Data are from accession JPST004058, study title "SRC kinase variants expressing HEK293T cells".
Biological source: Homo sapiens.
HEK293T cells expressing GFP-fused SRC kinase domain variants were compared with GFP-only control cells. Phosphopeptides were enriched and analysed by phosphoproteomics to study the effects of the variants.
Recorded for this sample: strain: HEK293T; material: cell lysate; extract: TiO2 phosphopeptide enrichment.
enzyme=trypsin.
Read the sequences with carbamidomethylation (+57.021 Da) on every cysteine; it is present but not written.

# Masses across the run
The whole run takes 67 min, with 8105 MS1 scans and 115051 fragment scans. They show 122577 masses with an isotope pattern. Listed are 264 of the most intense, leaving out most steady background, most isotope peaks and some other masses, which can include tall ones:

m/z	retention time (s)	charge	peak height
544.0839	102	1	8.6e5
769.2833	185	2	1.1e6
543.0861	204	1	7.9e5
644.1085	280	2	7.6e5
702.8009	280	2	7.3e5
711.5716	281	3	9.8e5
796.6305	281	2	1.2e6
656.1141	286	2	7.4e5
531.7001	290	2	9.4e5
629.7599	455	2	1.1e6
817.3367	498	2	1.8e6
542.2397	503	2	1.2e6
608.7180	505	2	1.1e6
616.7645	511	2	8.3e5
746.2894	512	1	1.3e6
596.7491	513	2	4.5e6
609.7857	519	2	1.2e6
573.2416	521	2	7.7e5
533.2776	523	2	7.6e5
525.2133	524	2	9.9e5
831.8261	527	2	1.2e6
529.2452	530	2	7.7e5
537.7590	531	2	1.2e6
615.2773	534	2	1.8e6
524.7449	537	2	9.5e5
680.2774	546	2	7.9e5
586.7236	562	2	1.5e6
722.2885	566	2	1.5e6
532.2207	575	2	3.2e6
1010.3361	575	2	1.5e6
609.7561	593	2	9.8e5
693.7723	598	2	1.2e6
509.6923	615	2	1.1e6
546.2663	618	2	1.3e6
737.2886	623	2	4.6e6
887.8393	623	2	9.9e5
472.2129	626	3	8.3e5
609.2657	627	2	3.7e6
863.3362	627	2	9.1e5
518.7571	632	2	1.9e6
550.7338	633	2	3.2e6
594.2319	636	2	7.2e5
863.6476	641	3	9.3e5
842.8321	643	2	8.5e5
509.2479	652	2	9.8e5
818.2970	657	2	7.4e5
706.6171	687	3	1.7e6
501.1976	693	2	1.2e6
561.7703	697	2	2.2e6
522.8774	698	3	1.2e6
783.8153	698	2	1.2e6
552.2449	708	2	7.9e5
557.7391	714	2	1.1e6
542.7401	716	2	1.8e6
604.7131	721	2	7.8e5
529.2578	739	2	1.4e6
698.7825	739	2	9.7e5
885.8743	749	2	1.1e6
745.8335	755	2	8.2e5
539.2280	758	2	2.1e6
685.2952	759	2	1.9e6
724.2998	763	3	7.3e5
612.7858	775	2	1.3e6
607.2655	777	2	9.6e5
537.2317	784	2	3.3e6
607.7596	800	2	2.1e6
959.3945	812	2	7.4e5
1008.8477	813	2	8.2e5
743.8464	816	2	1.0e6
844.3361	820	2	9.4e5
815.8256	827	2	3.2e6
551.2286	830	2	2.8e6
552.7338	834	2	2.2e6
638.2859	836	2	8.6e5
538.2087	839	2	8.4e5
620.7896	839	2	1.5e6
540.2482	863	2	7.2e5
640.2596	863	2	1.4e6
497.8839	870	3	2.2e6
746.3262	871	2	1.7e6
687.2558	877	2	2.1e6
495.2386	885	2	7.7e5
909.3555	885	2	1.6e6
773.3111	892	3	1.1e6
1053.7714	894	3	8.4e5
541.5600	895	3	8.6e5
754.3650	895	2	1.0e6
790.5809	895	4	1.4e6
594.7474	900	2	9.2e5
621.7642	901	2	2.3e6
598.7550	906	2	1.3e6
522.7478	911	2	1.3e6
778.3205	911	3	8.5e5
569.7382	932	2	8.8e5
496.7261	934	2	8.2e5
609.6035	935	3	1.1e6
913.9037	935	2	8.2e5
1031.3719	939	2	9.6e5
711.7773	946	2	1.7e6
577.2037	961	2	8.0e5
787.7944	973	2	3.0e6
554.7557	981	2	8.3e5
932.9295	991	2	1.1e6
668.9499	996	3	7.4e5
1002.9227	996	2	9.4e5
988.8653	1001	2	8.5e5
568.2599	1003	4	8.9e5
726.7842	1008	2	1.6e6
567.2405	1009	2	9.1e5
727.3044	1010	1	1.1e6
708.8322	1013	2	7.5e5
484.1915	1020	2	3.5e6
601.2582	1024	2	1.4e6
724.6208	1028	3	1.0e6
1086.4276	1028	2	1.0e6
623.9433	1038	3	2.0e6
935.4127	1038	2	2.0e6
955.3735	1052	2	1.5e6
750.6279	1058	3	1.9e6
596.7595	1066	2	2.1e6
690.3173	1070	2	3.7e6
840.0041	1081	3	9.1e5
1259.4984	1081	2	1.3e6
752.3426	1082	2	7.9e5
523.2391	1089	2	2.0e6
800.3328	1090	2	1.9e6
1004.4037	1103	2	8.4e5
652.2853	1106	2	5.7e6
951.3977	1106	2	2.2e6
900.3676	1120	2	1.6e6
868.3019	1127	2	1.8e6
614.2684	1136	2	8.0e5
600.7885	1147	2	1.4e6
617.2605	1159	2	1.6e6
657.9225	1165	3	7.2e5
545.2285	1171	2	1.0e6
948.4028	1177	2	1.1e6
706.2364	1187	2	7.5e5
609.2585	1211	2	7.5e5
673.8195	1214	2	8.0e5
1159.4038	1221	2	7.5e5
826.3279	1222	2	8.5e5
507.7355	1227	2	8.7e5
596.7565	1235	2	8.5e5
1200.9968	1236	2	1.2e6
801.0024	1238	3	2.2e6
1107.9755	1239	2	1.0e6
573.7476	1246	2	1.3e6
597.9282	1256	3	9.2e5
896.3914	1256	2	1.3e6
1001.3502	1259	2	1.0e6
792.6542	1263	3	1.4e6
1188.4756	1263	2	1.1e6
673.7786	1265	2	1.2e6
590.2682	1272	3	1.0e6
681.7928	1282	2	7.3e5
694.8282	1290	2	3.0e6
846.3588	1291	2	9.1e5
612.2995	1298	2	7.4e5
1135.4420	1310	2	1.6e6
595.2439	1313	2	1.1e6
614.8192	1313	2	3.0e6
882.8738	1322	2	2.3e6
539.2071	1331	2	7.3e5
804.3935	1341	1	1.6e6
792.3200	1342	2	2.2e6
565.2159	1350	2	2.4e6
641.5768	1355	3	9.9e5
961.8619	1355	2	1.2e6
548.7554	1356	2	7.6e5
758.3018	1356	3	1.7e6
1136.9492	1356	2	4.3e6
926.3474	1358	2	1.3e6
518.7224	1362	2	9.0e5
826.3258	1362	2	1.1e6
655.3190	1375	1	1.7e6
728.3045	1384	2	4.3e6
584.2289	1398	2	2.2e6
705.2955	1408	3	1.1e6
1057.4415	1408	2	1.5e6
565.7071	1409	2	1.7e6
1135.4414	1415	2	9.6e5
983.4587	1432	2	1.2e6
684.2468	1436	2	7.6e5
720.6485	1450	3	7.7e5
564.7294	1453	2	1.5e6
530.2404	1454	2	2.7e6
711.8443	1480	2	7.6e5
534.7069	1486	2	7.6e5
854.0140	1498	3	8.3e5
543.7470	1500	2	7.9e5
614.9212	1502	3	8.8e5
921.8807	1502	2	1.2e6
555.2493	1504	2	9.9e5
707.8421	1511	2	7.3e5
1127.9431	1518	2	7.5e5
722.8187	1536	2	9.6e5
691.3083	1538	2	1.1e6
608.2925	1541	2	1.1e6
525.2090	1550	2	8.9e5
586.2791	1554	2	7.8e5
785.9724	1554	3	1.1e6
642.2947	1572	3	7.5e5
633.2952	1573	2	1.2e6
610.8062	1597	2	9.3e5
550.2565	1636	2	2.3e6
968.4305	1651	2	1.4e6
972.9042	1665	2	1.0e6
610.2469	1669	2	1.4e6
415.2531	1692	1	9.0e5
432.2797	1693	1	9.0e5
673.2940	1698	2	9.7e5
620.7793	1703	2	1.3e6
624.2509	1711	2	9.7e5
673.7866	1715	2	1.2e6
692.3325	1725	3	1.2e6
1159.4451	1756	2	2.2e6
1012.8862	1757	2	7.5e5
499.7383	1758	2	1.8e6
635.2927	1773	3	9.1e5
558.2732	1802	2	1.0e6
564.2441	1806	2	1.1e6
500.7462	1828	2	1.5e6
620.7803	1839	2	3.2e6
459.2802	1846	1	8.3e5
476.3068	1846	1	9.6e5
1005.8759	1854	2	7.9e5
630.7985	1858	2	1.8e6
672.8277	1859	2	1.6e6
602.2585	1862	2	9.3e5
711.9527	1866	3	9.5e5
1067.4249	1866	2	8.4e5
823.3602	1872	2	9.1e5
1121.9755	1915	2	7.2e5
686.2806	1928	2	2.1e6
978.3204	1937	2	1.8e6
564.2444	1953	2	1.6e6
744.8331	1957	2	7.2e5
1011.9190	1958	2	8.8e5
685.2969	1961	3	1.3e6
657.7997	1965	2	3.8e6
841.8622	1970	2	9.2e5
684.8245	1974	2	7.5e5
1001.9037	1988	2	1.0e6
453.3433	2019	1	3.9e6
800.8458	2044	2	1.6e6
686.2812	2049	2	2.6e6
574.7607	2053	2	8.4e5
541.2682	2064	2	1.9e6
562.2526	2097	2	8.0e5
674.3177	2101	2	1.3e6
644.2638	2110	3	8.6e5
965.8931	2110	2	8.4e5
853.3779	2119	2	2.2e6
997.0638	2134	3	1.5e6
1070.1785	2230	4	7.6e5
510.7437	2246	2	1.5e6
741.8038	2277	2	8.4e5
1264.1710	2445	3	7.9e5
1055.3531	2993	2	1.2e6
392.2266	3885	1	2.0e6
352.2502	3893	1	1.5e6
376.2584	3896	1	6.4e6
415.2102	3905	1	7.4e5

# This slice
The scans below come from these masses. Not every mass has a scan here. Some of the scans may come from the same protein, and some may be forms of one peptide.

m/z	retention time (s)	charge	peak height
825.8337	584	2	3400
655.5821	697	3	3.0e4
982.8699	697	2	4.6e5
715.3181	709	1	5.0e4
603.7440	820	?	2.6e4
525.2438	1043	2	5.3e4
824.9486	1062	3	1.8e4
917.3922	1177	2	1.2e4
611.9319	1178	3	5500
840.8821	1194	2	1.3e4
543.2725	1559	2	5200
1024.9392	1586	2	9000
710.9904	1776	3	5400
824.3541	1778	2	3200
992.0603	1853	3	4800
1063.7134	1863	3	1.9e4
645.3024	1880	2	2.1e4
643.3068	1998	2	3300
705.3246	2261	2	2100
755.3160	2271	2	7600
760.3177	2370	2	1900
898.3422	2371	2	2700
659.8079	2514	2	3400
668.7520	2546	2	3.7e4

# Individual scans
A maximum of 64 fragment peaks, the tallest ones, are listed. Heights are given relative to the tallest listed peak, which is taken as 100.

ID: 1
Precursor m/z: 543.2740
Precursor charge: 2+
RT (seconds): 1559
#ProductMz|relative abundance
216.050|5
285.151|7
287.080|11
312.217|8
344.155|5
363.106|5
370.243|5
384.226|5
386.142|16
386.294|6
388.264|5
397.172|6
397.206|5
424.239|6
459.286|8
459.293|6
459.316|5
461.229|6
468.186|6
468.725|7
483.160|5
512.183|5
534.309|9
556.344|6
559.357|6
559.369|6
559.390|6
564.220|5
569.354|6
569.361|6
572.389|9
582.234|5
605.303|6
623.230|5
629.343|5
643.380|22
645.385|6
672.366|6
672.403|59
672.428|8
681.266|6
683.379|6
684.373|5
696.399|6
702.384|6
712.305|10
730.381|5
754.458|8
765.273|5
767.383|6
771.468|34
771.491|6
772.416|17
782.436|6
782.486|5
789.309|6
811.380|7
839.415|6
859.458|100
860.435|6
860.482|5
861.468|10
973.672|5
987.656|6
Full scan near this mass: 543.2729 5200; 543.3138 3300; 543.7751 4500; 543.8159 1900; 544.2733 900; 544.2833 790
Assignments:
287.08 → a2
370.24 → y3-H2O
384.23 → internal-AVNV
386.14 → a3
459.29 → y4
672.40 → y6
681.27 → b6-NH3
754.46 → y7-NH3
771.47 → y7
811.38 → b7
Candidate: Y[+79.9663]AVNVALQK
ID confidence: firm, 99%

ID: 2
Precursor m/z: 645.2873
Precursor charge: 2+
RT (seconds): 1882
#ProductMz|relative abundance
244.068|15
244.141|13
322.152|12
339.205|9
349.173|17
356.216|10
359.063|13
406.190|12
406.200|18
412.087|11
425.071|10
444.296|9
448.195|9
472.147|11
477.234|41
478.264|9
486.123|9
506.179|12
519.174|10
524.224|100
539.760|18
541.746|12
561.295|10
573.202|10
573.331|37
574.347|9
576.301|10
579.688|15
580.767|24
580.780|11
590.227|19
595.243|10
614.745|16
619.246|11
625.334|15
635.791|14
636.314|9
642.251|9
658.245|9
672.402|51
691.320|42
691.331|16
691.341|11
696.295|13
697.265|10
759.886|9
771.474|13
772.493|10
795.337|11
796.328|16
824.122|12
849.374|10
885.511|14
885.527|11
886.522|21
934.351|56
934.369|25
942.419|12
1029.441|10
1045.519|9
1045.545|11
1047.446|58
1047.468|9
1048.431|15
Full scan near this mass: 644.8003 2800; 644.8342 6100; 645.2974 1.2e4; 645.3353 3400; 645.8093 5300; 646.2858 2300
Assignments:
349.17 → y3
356.22 → b3
406.19 → y4
472.15 → internal-LY[+79.9663]D
477.23 → y5
524.22 → y9++
576.30 → y6
580.77 → y10++
691.33 → y7
795.34 → b6-H2O
934.35 → y8
1029.44 → y9-H2O
1047.45 → y9
Candidate: ELLY[+79.9663]DVAGSDK
ID confidence: firm, 99%
Looks chimeric with: DECNVVEVVAR (2+), giving y4 444.30, y6 672.40, y7 771.47, y9 1045.55

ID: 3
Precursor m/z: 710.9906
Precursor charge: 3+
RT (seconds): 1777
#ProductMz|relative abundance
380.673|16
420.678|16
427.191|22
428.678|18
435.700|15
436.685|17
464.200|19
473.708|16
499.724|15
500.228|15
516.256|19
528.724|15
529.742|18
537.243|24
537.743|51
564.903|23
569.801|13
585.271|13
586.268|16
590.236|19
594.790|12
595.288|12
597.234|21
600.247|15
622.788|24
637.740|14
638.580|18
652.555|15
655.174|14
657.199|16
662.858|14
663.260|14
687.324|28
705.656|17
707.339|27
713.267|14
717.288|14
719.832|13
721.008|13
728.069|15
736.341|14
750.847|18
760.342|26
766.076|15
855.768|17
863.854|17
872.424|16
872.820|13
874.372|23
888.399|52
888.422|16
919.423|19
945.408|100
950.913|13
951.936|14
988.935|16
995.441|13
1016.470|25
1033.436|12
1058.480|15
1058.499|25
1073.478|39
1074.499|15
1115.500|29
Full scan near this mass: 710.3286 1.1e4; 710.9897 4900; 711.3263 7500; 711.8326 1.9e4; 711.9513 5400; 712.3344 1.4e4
Assignments:
380.67 → y5++
428.68 → b8-H2O++
435.70 → y6-H2O++
464.20 → b9-H2O++
499.72 → y7-H2O++
500.23 → y7-H2O++ isotope
516.26 → b4
528.72 → y8-NH3++
529.74 → b10++
537.24 → y8++
585.27 → y9-NH3++
760.34 → y5
874.37 → b8
888.40 → y6
945.41 → b9
1016.47 → y7
1058.50 → b10
1073.48 → y8
1115.50 → b11
Candidate: RPFDGEDGALGQQQY[+79.9663]LTR
ID confidence: good, 90%

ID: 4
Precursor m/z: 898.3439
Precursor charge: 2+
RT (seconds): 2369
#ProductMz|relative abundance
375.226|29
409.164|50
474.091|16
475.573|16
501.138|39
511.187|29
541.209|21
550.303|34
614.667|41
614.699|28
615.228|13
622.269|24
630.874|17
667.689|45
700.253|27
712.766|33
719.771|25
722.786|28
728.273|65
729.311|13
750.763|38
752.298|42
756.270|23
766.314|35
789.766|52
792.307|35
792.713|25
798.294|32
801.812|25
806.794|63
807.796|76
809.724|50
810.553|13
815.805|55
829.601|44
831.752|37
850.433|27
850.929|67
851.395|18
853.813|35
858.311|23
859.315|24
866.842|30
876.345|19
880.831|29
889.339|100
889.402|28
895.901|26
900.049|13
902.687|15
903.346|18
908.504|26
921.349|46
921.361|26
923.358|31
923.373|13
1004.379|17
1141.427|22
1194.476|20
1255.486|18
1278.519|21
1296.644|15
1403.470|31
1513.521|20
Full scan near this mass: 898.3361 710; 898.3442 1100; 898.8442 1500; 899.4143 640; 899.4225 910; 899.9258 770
Assignments:
501.14 → b4
541.21 → y4
728.27 → b6
756.27 → b12-H2O++
792.31 → y6
806.79 → b13-H2O++
815.81 → b13++
858.31 → b7-NH3
859.32 → b7-NH3 isotope
889.34 → precursor-H2O++
903.35 → y7-H2O
921.35 → y7
1004.38 → b8
1141.43 → b9
1255.49 → b10
1278.52 → y10-NH3
Candidate: GEAY[+79.9663]NLFEHNCNTF
ID confidence: firm, 99%

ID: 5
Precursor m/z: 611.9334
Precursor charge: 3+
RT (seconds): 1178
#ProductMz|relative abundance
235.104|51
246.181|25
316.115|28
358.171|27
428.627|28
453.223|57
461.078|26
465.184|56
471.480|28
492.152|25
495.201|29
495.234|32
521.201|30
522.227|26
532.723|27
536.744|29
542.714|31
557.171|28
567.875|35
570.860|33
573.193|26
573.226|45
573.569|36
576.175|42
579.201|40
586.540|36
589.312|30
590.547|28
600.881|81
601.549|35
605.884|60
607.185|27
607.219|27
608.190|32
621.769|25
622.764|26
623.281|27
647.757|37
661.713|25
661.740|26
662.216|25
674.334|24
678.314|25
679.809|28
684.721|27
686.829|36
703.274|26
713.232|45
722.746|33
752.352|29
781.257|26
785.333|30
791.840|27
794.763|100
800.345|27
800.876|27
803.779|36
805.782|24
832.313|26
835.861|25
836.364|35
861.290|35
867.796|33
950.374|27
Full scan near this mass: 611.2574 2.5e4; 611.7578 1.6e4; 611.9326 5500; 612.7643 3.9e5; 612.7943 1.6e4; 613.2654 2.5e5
Assignments:
235.10 → b2
246.18 → y2
621.77 → y10++
678.31 → y11++
686.83 → y12-H3PO4++
791.84 → y13-NH3++
800.35 → y13++
835.86 → y14++
836.36 → y14++ isotope
Candidate: YAEDIEGKQS[+79.9663]EEEVK
ID confidence: good, 90%

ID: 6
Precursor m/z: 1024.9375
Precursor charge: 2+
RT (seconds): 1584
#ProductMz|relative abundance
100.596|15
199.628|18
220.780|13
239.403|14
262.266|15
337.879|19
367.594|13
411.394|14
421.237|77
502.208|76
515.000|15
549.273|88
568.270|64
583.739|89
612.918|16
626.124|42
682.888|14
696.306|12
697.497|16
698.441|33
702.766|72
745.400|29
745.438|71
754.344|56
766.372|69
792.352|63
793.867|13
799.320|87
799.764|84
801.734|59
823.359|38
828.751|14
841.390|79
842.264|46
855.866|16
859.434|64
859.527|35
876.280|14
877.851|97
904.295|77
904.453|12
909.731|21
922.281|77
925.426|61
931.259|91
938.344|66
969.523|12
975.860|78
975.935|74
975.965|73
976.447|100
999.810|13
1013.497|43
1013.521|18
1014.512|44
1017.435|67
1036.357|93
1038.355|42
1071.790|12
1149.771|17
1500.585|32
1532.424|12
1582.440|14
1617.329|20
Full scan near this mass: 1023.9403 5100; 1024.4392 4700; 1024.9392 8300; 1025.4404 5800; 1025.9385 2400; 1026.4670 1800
Assignments:
549.27 → y4
568.27 → b5
745.40 → y6
754.34 → b7
823.36 → b8-H3PO4
859.43 → y7
975.94 → precursor-H3PO4++
1013.50 → y9
1036.36 → b9
1500.59 → b14
Candidate: HITSEADS[+79.9663]DPGNPVELCK
ID confidence: good, 90%

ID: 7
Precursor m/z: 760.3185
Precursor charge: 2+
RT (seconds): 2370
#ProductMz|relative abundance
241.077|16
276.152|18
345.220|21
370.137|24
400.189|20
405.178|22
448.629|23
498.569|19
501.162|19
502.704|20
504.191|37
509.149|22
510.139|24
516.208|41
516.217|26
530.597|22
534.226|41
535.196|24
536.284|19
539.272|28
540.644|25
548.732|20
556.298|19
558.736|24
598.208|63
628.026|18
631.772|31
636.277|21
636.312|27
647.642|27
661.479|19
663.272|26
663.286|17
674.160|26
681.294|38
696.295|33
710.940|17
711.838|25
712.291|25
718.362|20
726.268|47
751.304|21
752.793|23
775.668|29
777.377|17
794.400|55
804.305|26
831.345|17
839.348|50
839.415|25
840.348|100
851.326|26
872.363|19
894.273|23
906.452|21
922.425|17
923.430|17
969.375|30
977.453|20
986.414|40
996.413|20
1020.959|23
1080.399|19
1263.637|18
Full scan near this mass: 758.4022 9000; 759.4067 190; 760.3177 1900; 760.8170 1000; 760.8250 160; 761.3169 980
Assignments:
405.18 → internal-EFQ
510.14 → y3-NH3
516.21 → b4-H2O
534.23 → b4
598.21 → y4
663.27 → b5-H2O
681.29 → b5
726.27 → y5
751.30 → precursor-H2O++
839.35 → y6
922.43 → b7
923.43 → b7 isotope
986.41 → y7
Candidate: EEFQFLQAQY[+79.9663]H
ID confidence: tentative, 60%
Next best: another sequence or form - tentative, 40%

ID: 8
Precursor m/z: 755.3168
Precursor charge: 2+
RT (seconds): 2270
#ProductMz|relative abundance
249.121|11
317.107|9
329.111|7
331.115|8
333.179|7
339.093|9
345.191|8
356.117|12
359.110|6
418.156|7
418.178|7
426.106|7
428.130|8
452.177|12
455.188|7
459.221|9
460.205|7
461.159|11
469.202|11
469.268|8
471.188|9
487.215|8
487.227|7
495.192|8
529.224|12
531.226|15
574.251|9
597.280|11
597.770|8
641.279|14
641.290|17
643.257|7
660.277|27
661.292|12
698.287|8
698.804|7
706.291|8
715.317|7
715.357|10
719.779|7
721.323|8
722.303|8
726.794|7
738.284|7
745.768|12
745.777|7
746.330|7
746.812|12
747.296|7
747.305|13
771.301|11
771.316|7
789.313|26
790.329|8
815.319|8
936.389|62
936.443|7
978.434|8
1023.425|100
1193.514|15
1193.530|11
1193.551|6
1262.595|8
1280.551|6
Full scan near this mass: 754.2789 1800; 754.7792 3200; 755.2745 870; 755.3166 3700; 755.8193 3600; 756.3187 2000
Assignments:
317.11 → b3
459.22 → a5
469.20 → b5-H2O
487.22 → b5
574.25 → b6
641.29 → y5
643.26 → b7-H3PO4
698.29 → y12++
746.81 → precursor-NH3++
936.39 → y7
1023.43 → y8
1193.51 → y10
Candidate: NSDLGSS[+79.9663]KS[+79.9663]VEVK
ID confidence: fair, 70%
Next best: NSDLGS[+79.9663]SKS[+79.9663]VEVK - speculative, 25%
Positional isomers that this scan does not fully resolve.

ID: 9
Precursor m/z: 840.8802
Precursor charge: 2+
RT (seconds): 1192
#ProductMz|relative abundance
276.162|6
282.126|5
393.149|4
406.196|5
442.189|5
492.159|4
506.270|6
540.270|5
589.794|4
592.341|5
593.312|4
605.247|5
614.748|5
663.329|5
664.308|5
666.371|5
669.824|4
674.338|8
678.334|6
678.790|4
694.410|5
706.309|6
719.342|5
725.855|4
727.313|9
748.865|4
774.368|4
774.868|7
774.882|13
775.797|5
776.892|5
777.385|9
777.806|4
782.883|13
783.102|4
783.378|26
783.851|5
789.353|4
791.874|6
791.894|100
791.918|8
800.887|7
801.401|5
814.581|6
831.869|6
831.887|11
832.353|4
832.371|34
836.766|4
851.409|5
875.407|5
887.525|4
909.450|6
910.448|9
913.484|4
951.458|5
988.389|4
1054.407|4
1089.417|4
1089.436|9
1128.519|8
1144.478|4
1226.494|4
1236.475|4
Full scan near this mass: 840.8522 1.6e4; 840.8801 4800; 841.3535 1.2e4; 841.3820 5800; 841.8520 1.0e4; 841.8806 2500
Assignments:
589.79 → b11-H3PO4++
674.34 → y6-H3PO4
727.31 → y12++
777.39 → b7-NH3
783.85 → y13++
791.89 → precursor-H3PO4++
831.87 → precursor-H2O++
832.37 → precursor-NH3++
909.45 → b8
988.39 → y8
1089.44 → y9
1128.52 → y10-H3PO4
1226.49 → y10
Candidate: NIVQHTTDSS[+79.9663]LEEK
ID confidence: tentative, 50%
Next best: NIVQHTTDS[+79.9663]SLEEK - tentative, 45%
Positional isomers that this scan does not fully resolve.

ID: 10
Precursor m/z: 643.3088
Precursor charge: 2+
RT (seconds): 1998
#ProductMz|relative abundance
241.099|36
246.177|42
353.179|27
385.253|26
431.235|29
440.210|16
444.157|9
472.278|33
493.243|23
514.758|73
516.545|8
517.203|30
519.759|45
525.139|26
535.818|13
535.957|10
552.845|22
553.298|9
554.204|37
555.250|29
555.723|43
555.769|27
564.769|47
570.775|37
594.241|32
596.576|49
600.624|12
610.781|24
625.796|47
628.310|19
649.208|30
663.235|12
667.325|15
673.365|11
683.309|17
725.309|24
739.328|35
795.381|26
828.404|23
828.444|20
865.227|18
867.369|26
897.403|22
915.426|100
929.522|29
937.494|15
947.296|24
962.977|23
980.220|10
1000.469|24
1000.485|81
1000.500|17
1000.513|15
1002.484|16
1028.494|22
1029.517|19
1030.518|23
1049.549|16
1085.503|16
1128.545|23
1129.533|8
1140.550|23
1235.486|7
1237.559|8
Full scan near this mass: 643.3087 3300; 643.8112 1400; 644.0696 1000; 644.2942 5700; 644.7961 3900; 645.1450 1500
Assignments:
246.18 → y2
353.18 → b3-H2O
440.21 → b4-H2O
444.16 → internal-SLY[+79.9663]
472.28 → y4
514.76 → y8++
553.30 → b5-H2O
828.40 → y6
897.40 → y7-H2O
915.43 → y7
1028.49 → y8
Candidate: EQISLY[+79.9663]PEVK
ID confidence: good, 95%

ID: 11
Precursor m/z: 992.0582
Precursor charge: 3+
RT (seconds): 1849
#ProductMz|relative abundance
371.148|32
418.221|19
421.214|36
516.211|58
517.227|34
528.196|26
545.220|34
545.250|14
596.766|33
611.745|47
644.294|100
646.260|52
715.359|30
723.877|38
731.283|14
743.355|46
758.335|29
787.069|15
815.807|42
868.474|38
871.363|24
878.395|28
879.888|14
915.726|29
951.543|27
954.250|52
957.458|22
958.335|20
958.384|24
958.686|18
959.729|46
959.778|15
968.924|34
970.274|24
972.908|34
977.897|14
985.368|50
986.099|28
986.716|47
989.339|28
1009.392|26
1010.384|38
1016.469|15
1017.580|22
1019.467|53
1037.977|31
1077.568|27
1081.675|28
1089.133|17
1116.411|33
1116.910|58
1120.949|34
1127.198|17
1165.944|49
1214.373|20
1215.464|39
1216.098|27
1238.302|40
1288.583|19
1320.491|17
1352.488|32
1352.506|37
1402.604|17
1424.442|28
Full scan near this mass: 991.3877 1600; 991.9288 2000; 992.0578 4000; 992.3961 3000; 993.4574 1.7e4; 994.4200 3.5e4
Assignments:
517.23 → a5
528.20 → b5-NH3
545.22 → b5
644.29 → b6
715.36 → a7
743.36 → b7
957.46 → b9
1116.41 → y19++
1116.91 → y19++ isotope
1165.94 → y20++
1215.46 → y21++
1402.60 → b13
Candidate: SDDNLVVDVSNEDPSS[+79.9663]PRGS[+79.9663]PAHS[+79.9663]PR
ID confidence: speculative, 15%
Next best: SDDNLVVDVSNEDPS[+79.9663]S[+79.9663]PRGSPAHS[+79.9663]PR - speculative, 10%; SDDNLVVDVSNEDPS[+79.9663]SPRGS[+79.9663]PAHS[+79.9663]PR - speculative, 10%; another sequence or form - fair, 65%
Positional isomers that this scan does not fully resolve.

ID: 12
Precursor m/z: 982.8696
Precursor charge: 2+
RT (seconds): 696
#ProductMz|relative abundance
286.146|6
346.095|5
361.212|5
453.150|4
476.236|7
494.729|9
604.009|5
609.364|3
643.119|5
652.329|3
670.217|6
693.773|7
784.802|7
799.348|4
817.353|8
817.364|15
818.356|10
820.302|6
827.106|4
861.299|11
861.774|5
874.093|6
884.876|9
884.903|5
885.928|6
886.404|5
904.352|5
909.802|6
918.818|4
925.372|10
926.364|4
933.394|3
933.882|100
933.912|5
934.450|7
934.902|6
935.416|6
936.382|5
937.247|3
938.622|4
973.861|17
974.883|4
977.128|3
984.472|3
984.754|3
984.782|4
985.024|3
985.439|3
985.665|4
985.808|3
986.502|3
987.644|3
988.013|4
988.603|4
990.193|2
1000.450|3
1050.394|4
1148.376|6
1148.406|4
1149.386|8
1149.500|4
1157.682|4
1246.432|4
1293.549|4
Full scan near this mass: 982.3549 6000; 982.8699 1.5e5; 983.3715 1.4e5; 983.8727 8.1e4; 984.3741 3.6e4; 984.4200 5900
Assignments:
286.15 → b2
361.21 → y3
453.15 → b3
476.24 → y4
799.35 → y7-H2O
817.35 → y7
909.80 → b14++
933.88 → precursor-H3PO4++
973.86 → precursor-H2O++
1050.39 → b8-H3PO4
1148.38 → b8
1149.39 → b8 isotope
Candidate: RES[+79.9663]RQES[+79.9663]DPEDDDVK
ID confidence: good, 90%

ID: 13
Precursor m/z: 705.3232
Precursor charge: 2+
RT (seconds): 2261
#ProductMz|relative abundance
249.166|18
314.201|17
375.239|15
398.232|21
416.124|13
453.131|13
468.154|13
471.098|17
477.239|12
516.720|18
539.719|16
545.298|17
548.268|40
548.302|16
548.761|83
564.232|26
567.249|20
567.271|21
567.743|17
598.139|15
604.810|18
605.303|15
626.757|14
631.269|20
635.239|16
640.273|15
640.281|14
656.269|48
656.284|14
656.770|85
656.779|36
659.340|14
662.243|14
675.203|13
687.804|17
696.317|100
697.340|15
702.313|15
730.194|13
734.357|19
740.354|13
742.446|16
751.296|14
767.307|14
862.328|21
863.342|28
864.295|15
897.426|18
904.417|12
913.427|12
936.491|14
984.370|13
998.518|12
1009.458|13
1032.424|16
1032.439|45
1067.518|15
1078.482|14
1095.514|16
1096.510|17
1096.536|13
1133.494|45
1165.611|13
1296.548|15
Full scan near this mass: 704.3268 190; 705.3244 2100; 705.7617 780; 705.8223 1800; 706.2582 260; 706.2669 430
Assignments:
375.24 → y3
516.72 → y8++
548.30 → b5
567.25 → y9++
640.27 → y10-NH3++
659.34 → b6-H2O
696.32 → precursor-H2O++
862.33 → y6
1032.44 → y8
1133.49 → y9
1296.55 → y10
Candidate: LYTGLEY[+79.9663]DLSR
ID confidence: firm, 99%

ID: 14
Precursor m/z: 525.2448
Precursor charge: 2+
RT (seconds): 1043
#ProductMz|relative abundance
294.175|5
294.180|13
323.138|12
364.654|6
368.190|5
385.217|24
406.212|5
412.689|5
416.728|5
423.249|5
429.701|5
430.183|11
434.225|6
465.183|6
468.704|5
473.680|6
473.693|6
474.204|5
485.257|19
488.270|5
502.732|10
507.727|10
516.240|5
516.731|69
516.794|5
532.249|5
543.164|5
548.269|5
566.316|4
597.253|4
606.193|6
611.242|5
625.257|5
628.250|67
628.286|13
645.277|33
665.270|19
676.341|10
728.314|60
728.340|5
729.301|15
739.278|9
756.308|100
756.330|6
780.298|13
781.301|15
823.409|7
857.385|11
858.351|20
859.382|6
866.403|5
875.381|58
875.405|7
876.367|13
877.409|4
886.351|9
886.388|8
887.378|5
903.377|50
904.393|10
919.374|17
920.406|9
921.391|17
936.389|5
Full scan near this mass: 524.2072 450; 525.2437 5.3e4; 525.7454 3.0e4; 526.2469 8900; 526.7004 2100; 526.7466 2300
Assignments:
294.18 → y2
368.19 → b3-NH3
385.22 → b3
468.70 → y6++
516.24 → precursor-H2O++
516.73 → precursor-NH3++
628.25 → b4
665.27 → y4
728.31 → a5
739.28 → b5-NH3
756.31 → b5
780.30 → y5
875.38 → a6
886.35 → b6-NH3
903.38 → b6
919.37 → y6-NH3
Candidate: LRDY[+79.9663]QFK
ID confidence: firm, 99%

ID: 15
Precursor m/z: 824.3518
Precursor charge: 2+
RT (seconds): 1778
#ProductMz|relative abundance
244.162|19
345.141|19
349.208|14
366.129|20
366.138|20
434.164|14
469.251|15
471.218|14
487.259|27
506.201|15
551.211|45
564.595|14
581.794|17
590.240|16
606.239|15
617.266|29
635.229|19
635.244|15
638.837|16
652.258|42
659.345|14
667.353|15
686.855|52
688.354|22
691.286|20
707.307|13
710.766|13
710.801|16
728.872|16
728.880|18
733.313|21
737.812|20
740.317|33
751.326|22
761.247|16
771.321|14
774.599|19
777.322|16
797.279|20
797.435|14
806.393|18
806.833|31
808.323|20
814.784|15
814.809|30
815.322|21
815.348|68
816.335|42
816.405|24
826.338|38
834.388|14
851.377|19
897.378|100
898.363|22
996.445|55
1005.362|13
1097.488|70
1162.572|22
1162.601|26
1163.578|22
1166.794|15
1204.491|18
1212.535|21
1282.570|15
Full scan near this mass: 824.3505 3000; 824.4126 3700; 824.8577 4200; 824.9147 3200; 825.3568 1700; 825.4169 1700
Assignments:
349.21 → y3
366.13 → b3
551.21 → b5
635.23 → b6-NH3
652.26 → b6
733.31 → b7-H2O
751.33 → b7
808.32 → y6-H2O
815.35 → precursor-H2O++
826.34 → y6
897.38 → y7
996.45 → y8
1097.49 → y9
1282.57 → y11
Candidate: SYDANTVASFY[+79.9663]TTK
ID confidence: good, 85%
Next best: another sequence or form - speculative, 15%

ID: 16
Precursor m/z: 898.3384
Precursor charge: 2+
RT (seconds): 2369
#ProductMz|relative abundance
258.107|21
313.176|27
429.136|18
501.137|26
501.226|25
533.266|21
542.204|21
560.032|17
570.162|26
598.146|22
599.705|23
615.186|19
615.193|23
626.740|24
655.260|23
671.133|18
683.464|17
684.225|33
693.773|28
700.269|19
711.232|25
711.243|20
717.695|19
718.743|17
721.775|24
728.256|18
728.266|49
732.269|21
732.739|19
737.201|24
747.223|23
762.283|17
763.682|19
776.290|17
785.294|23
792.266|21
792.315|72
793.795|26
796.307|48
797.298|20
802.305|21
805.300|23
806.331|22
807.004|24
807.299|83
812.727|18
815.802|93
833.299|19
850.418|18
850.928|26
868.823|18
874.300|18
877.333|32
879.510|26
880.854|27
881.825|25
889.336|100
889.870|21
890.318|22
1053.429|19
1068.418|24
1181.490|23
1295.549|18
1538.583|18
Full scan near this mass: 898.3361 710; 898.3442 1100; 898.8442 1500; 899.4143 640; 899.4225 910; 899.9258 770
Same precursor as scan 4 and at about the same time. Shared peaks include that scan's b4, b6, b13++ and y6.
Assignments:
258.11 → b3
501.14 → b4
542.20 → internal-AY[+79.9663]NL
598.15 → b5-NH3
615.19 → b5
655.26 → y5
700.27 → a6
711.24 → b6-NH3
728.27 → b6
792.32 → y6
796.31 → y12-H2O++
805.30 → y12++
807.30 → b13-NH3++
815.80 → b13++
889.34 → precursor-H2O++
1068.42 → y8
1181.49 → y9
1295.55 → y10
1538.58 → y11
Candidate: GEAY[+79.9663]NLFEHNCNTF
ID confidence: firm, 99%

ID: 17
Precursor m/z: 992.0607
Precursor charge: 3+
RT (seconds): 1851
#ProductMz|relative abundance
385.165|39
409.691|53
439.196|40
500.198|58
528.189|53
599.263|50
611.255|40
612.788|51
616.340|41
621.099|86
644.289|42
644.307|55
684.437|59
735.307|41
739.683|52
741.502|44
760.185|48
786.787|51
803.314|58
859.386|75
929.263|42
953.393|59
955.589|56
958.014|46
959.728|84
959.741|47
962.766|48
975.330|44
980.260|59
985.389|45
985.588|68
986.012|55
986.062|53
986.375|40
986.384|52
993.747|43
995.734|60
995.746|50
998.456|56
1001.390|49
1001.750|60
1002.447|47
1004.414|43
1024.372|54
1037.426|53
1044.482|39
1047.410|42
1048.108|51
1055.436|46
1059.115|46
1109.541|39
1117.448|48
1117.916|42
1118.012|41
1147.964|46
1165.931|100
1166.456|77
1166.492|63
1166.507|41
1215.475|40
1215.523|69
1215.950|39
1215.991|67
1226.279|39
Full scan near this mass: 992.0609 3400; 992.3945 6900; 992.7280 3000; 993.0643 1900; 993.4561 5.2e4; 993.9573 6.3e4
Assignments:
528.19 → b5-NH3
611.26 → y10++
644.29 → b6
786.79 → y13++
986.06 → precursor-H2O+++
986.38 → precursor-NH3+++
1044.48 → b10
1165.93 → y20++
1166.49 → y21-H3PO4++
1215.48 → y21++
Candidate: SDDNLVVDVSNEDPSS[+79.9663]PRGS[+79.9663]PAHS[+79.9663]PR
ID confidence: speculative, 25%
Next best: another sequence or form - fair, 75%

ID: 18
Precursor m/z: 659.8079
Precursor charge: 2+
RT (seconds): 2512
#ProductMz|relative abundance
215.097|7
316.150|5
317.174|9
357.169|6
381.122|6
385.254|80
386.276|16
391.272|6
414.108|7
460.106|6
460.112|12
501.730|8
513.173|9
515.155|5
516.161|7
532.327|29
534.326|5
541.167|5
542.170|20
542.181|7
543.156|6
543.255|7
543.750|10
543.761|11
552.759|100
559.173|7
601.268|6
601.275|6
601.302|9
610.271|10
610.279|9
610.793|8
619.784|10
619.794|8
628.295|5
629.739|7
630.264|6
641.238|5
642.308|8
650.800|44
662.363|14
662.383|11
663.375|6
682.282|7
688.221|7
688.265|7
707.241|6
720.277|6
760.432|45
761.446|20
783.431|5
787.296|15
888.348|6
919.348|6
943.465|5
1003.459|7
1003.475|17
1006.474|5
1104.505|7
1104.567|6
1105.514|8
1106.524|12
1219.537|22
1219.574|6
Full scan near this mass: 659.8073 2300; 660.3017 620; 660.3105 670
Assignments:
316.15 → b3
385.25 → y3
460.11 → internal-DTY[+79.9663]
532.33 → y4
541.17 → b4-H2O
543.75 → y8-H2O++
552.76 → y8++
559.17 → b4
601.27 → y9-H2O++
610.27 → y9++
650.80 → precursor-H2O++
760.43 → y6
787.30 → b6
1003.46 → y7
1104.51 → y8
1105.51 → y8 isotope
1219.54 → y9
Candidate: VDTY[+79.9663]VEFPLR
ID confidence: firm, 99%

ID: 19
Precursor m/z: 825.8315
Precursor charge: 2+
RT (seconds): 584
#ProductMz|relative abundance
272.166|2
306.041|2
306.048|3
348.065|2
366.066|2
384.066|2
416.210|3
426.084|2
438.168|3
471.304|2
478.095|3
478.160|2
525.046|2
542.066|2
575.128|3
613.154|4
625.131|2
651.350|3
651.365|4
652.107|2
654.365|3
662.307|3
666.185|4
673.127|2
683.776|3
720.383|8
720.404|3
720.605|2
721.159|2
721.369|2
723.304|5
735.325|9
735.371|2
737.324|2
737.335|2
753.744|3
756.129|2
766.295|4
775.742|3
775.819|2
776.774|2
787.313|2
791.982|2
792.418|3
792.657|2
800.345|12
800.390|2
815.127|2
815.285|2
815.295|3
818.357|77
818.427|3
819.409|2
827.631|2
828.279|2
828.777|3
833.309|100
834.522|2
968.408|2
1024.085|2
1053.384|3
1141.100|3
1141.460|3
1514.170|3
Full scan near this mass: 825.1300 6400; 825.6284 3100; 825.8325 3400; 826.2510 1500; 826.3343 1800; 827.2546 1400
Assignments: -
Candidate: no confident match

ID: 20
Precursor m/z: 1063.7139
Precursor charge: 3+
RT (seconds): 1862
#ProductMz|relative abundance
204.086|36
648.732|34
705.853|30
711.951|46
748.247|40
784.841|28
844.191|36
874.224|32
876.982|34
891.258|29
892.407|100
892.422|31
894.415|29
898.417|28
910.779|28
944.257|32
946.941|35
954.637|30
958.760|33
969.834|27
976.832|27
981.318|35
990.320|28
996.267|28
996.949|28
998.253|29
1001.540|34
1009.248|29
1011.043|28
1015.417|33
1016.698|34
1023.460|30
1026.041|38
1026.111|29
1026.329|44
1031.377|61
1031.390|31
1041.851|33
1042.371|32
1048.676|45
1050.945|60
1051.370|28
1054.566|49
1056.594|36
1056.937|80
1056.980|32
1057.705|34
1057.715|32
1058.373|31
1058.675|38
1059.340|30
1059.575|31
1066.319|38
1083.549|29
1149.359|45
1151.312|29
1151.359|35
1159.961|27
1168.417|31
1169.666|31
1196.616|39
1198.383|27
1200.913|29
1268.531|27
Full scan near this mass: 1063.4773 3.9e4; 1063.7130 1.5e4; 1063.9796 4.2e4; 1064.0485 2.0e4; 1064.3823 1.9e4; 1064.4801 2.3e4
Assignments:
648.73 → b11-H3PO4++
892.42 → y8
1023.46 → y9
1026.33 → b16++
1057.71 → precursor-H2O+++
1149.36 → b18++
1151.31 → b9
Candidate: DHNS[+79.9663]EDEDEDKY[+79.9663]ADDIDMPGQNFDSK
ID confidence: tentative, 60%
Next best: another sequence or form - tentative, 40%

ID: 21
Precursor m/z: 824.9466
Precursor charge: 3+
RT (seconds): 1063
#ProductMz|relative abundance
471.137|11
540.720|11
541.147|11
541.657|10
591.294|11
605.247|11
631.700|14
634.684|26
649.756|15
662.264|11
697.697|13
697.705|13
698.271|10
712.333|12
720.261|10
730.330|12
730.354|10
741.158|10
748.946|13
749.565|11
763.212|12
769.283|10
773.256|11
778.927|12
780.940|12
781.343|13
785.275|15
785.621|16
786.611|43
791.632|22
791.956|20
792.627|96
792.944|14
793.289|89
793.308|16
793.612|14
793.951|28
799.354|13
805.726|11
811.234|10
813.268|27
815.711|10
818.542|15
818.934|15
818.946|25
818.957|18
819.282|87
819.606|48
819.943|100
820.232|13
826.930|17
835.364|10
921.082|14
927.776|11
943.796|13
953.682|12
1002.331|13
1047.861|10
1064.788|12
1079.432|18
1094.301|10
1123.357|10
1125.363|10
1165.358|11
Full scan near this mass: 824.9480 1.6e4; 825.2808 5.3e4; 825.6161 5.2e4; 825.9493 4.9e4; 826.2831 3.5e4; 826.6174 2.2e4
Assignments: -
Candidate: no reliable match

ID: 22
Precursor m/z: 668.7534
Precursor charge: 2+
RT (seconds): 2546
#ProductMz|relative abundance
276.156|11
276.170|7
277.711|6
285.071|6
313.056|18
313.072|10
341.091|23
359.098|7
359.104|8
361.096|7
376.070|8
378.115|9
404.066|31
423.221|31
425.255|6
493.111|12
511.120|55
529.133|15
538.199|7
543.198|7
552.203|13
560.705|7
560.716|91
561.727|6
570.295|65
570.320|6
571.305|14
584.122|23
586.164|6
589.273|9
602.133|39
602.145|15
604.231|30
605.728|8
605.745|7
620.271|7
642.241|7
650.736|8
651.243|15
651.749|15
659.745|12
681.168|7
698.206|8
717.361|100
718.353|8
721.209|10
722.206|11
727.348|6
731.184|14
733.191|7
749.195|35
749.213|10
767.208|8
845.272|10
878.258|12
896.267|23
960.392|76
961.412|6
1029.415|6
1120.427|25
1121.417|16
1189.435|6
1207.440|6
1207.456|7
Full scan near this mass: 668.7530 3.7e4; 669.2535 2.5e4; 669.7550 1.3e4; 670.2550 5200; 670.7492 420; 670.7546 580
Assignments:
276.16 → y2
359.10 → b3-H2O
404.07 → internal-CY[+79.9663]
423.22 → y3
552.20 → y7-NH3++
560.72 → y7++
570.30 → y4
602.13 → b4-H2O
604.23 → y8++
659.75 → precursor-H2O++
698.21 → internal-CY[+79.9663]FF
717.36 → y5
749.20 → b5-H2O
767.21 → b5
896.27 → b6-H2O
960.39 → y6
1120.43 → y7
1189.44 → y8-H2O
1207.46 → y8
Candidate: ESCY[+79.9663]FFFEK
ID confidence: firm, 99%

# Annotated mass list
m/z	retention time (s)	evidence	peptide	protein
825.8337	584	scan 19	unassigned	-
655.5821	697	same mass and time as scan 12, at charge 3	RES[+79.9663]RQES[+79.9663]DPEDDDVK	PNN
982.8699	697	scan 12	RES[+79.9663]RQES[+79.9663]DPEDDDVK	PNN
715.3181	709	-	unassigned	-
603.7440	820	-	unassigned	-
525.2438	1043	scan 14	LRDY[+79.9663]QFK	ESF1
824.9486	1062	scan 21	unassigned	-
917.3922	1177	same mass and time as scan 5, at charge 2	YAEDIEGKQS[+79.9663]EEEVK	CHD9
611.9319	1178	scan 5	YAEDIEGKQS[+79.9663]EEEVK	CHD9
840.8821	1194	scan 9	NIVQHTTDSS[+79.9663]LEEK (site uncertain)	ESF1
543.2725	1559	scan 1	Y[+79.9663]AVNVALQK	FANCI
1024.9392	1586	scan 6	HITSEADS[+79.9663]DPGNPVELCK	SGO2
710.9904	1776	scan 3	RPFDGEDGALGQQQY[+79.9663]LTR	CHD9
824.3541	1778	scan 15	SYDANTVASFY[+79.9663]TTK	CHD9
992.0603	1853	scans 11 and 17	SDDNLVVDVSNEDPSS[+79.9663]PRGS[+79.9663]PAHS[+79.9663]PR (only a guess)	TLE4, if the peptide is right
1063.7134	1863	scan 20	DHNS[+79.9663]EDEDEDKY[+79.9663]ADDIDMPGQNFDSK (uncertain)	SLU7, if the peptide is right
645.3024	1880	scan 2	ELLY[+79.9663]DVAGSDK	PLAAT3
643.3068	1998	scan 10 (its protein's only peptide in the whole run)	EQISLY[+79.9663]PEVK	NDUFAF4 (rests on one peptide)
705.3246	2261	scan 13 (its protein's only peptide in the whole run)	LYTGLEY[+79.9663]DLSR	PSME4 (rests on one peptide)
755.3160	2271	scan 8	NSDLGSS[+79.9663]KS[+79.9663]VEVK (site uncertain)	CHD9
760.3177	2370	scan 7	EEFQFLQAQY[+79.9663]H (uncertain)	TLE4 (or a close relative), if the peptide is right
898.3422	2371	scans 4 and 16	GEAY[+79.9663]NLFEHNCNTF	DESI1
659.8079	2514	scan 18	VDTY[+79.9663]VEFPLR	USP3
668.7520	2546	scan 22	ESCY[+79.9663]FFFEK	XRCC4

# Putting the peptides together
- Scans 3, 5, 8 and 15: 4 peptides of Chromodomain-helicase-DNA-binding protein 9 (CHD9, Q3L8U1). These scans cover residues 645-659, 2286-2299, 2368-2385 and 2831-2843 of its 2897 residues.
- Scans 9 and 14: 2 peptides of ESF1 homolog (ESF1, Q9H501). These scans cover residues 171-184 and 423-429 of its 851 residues.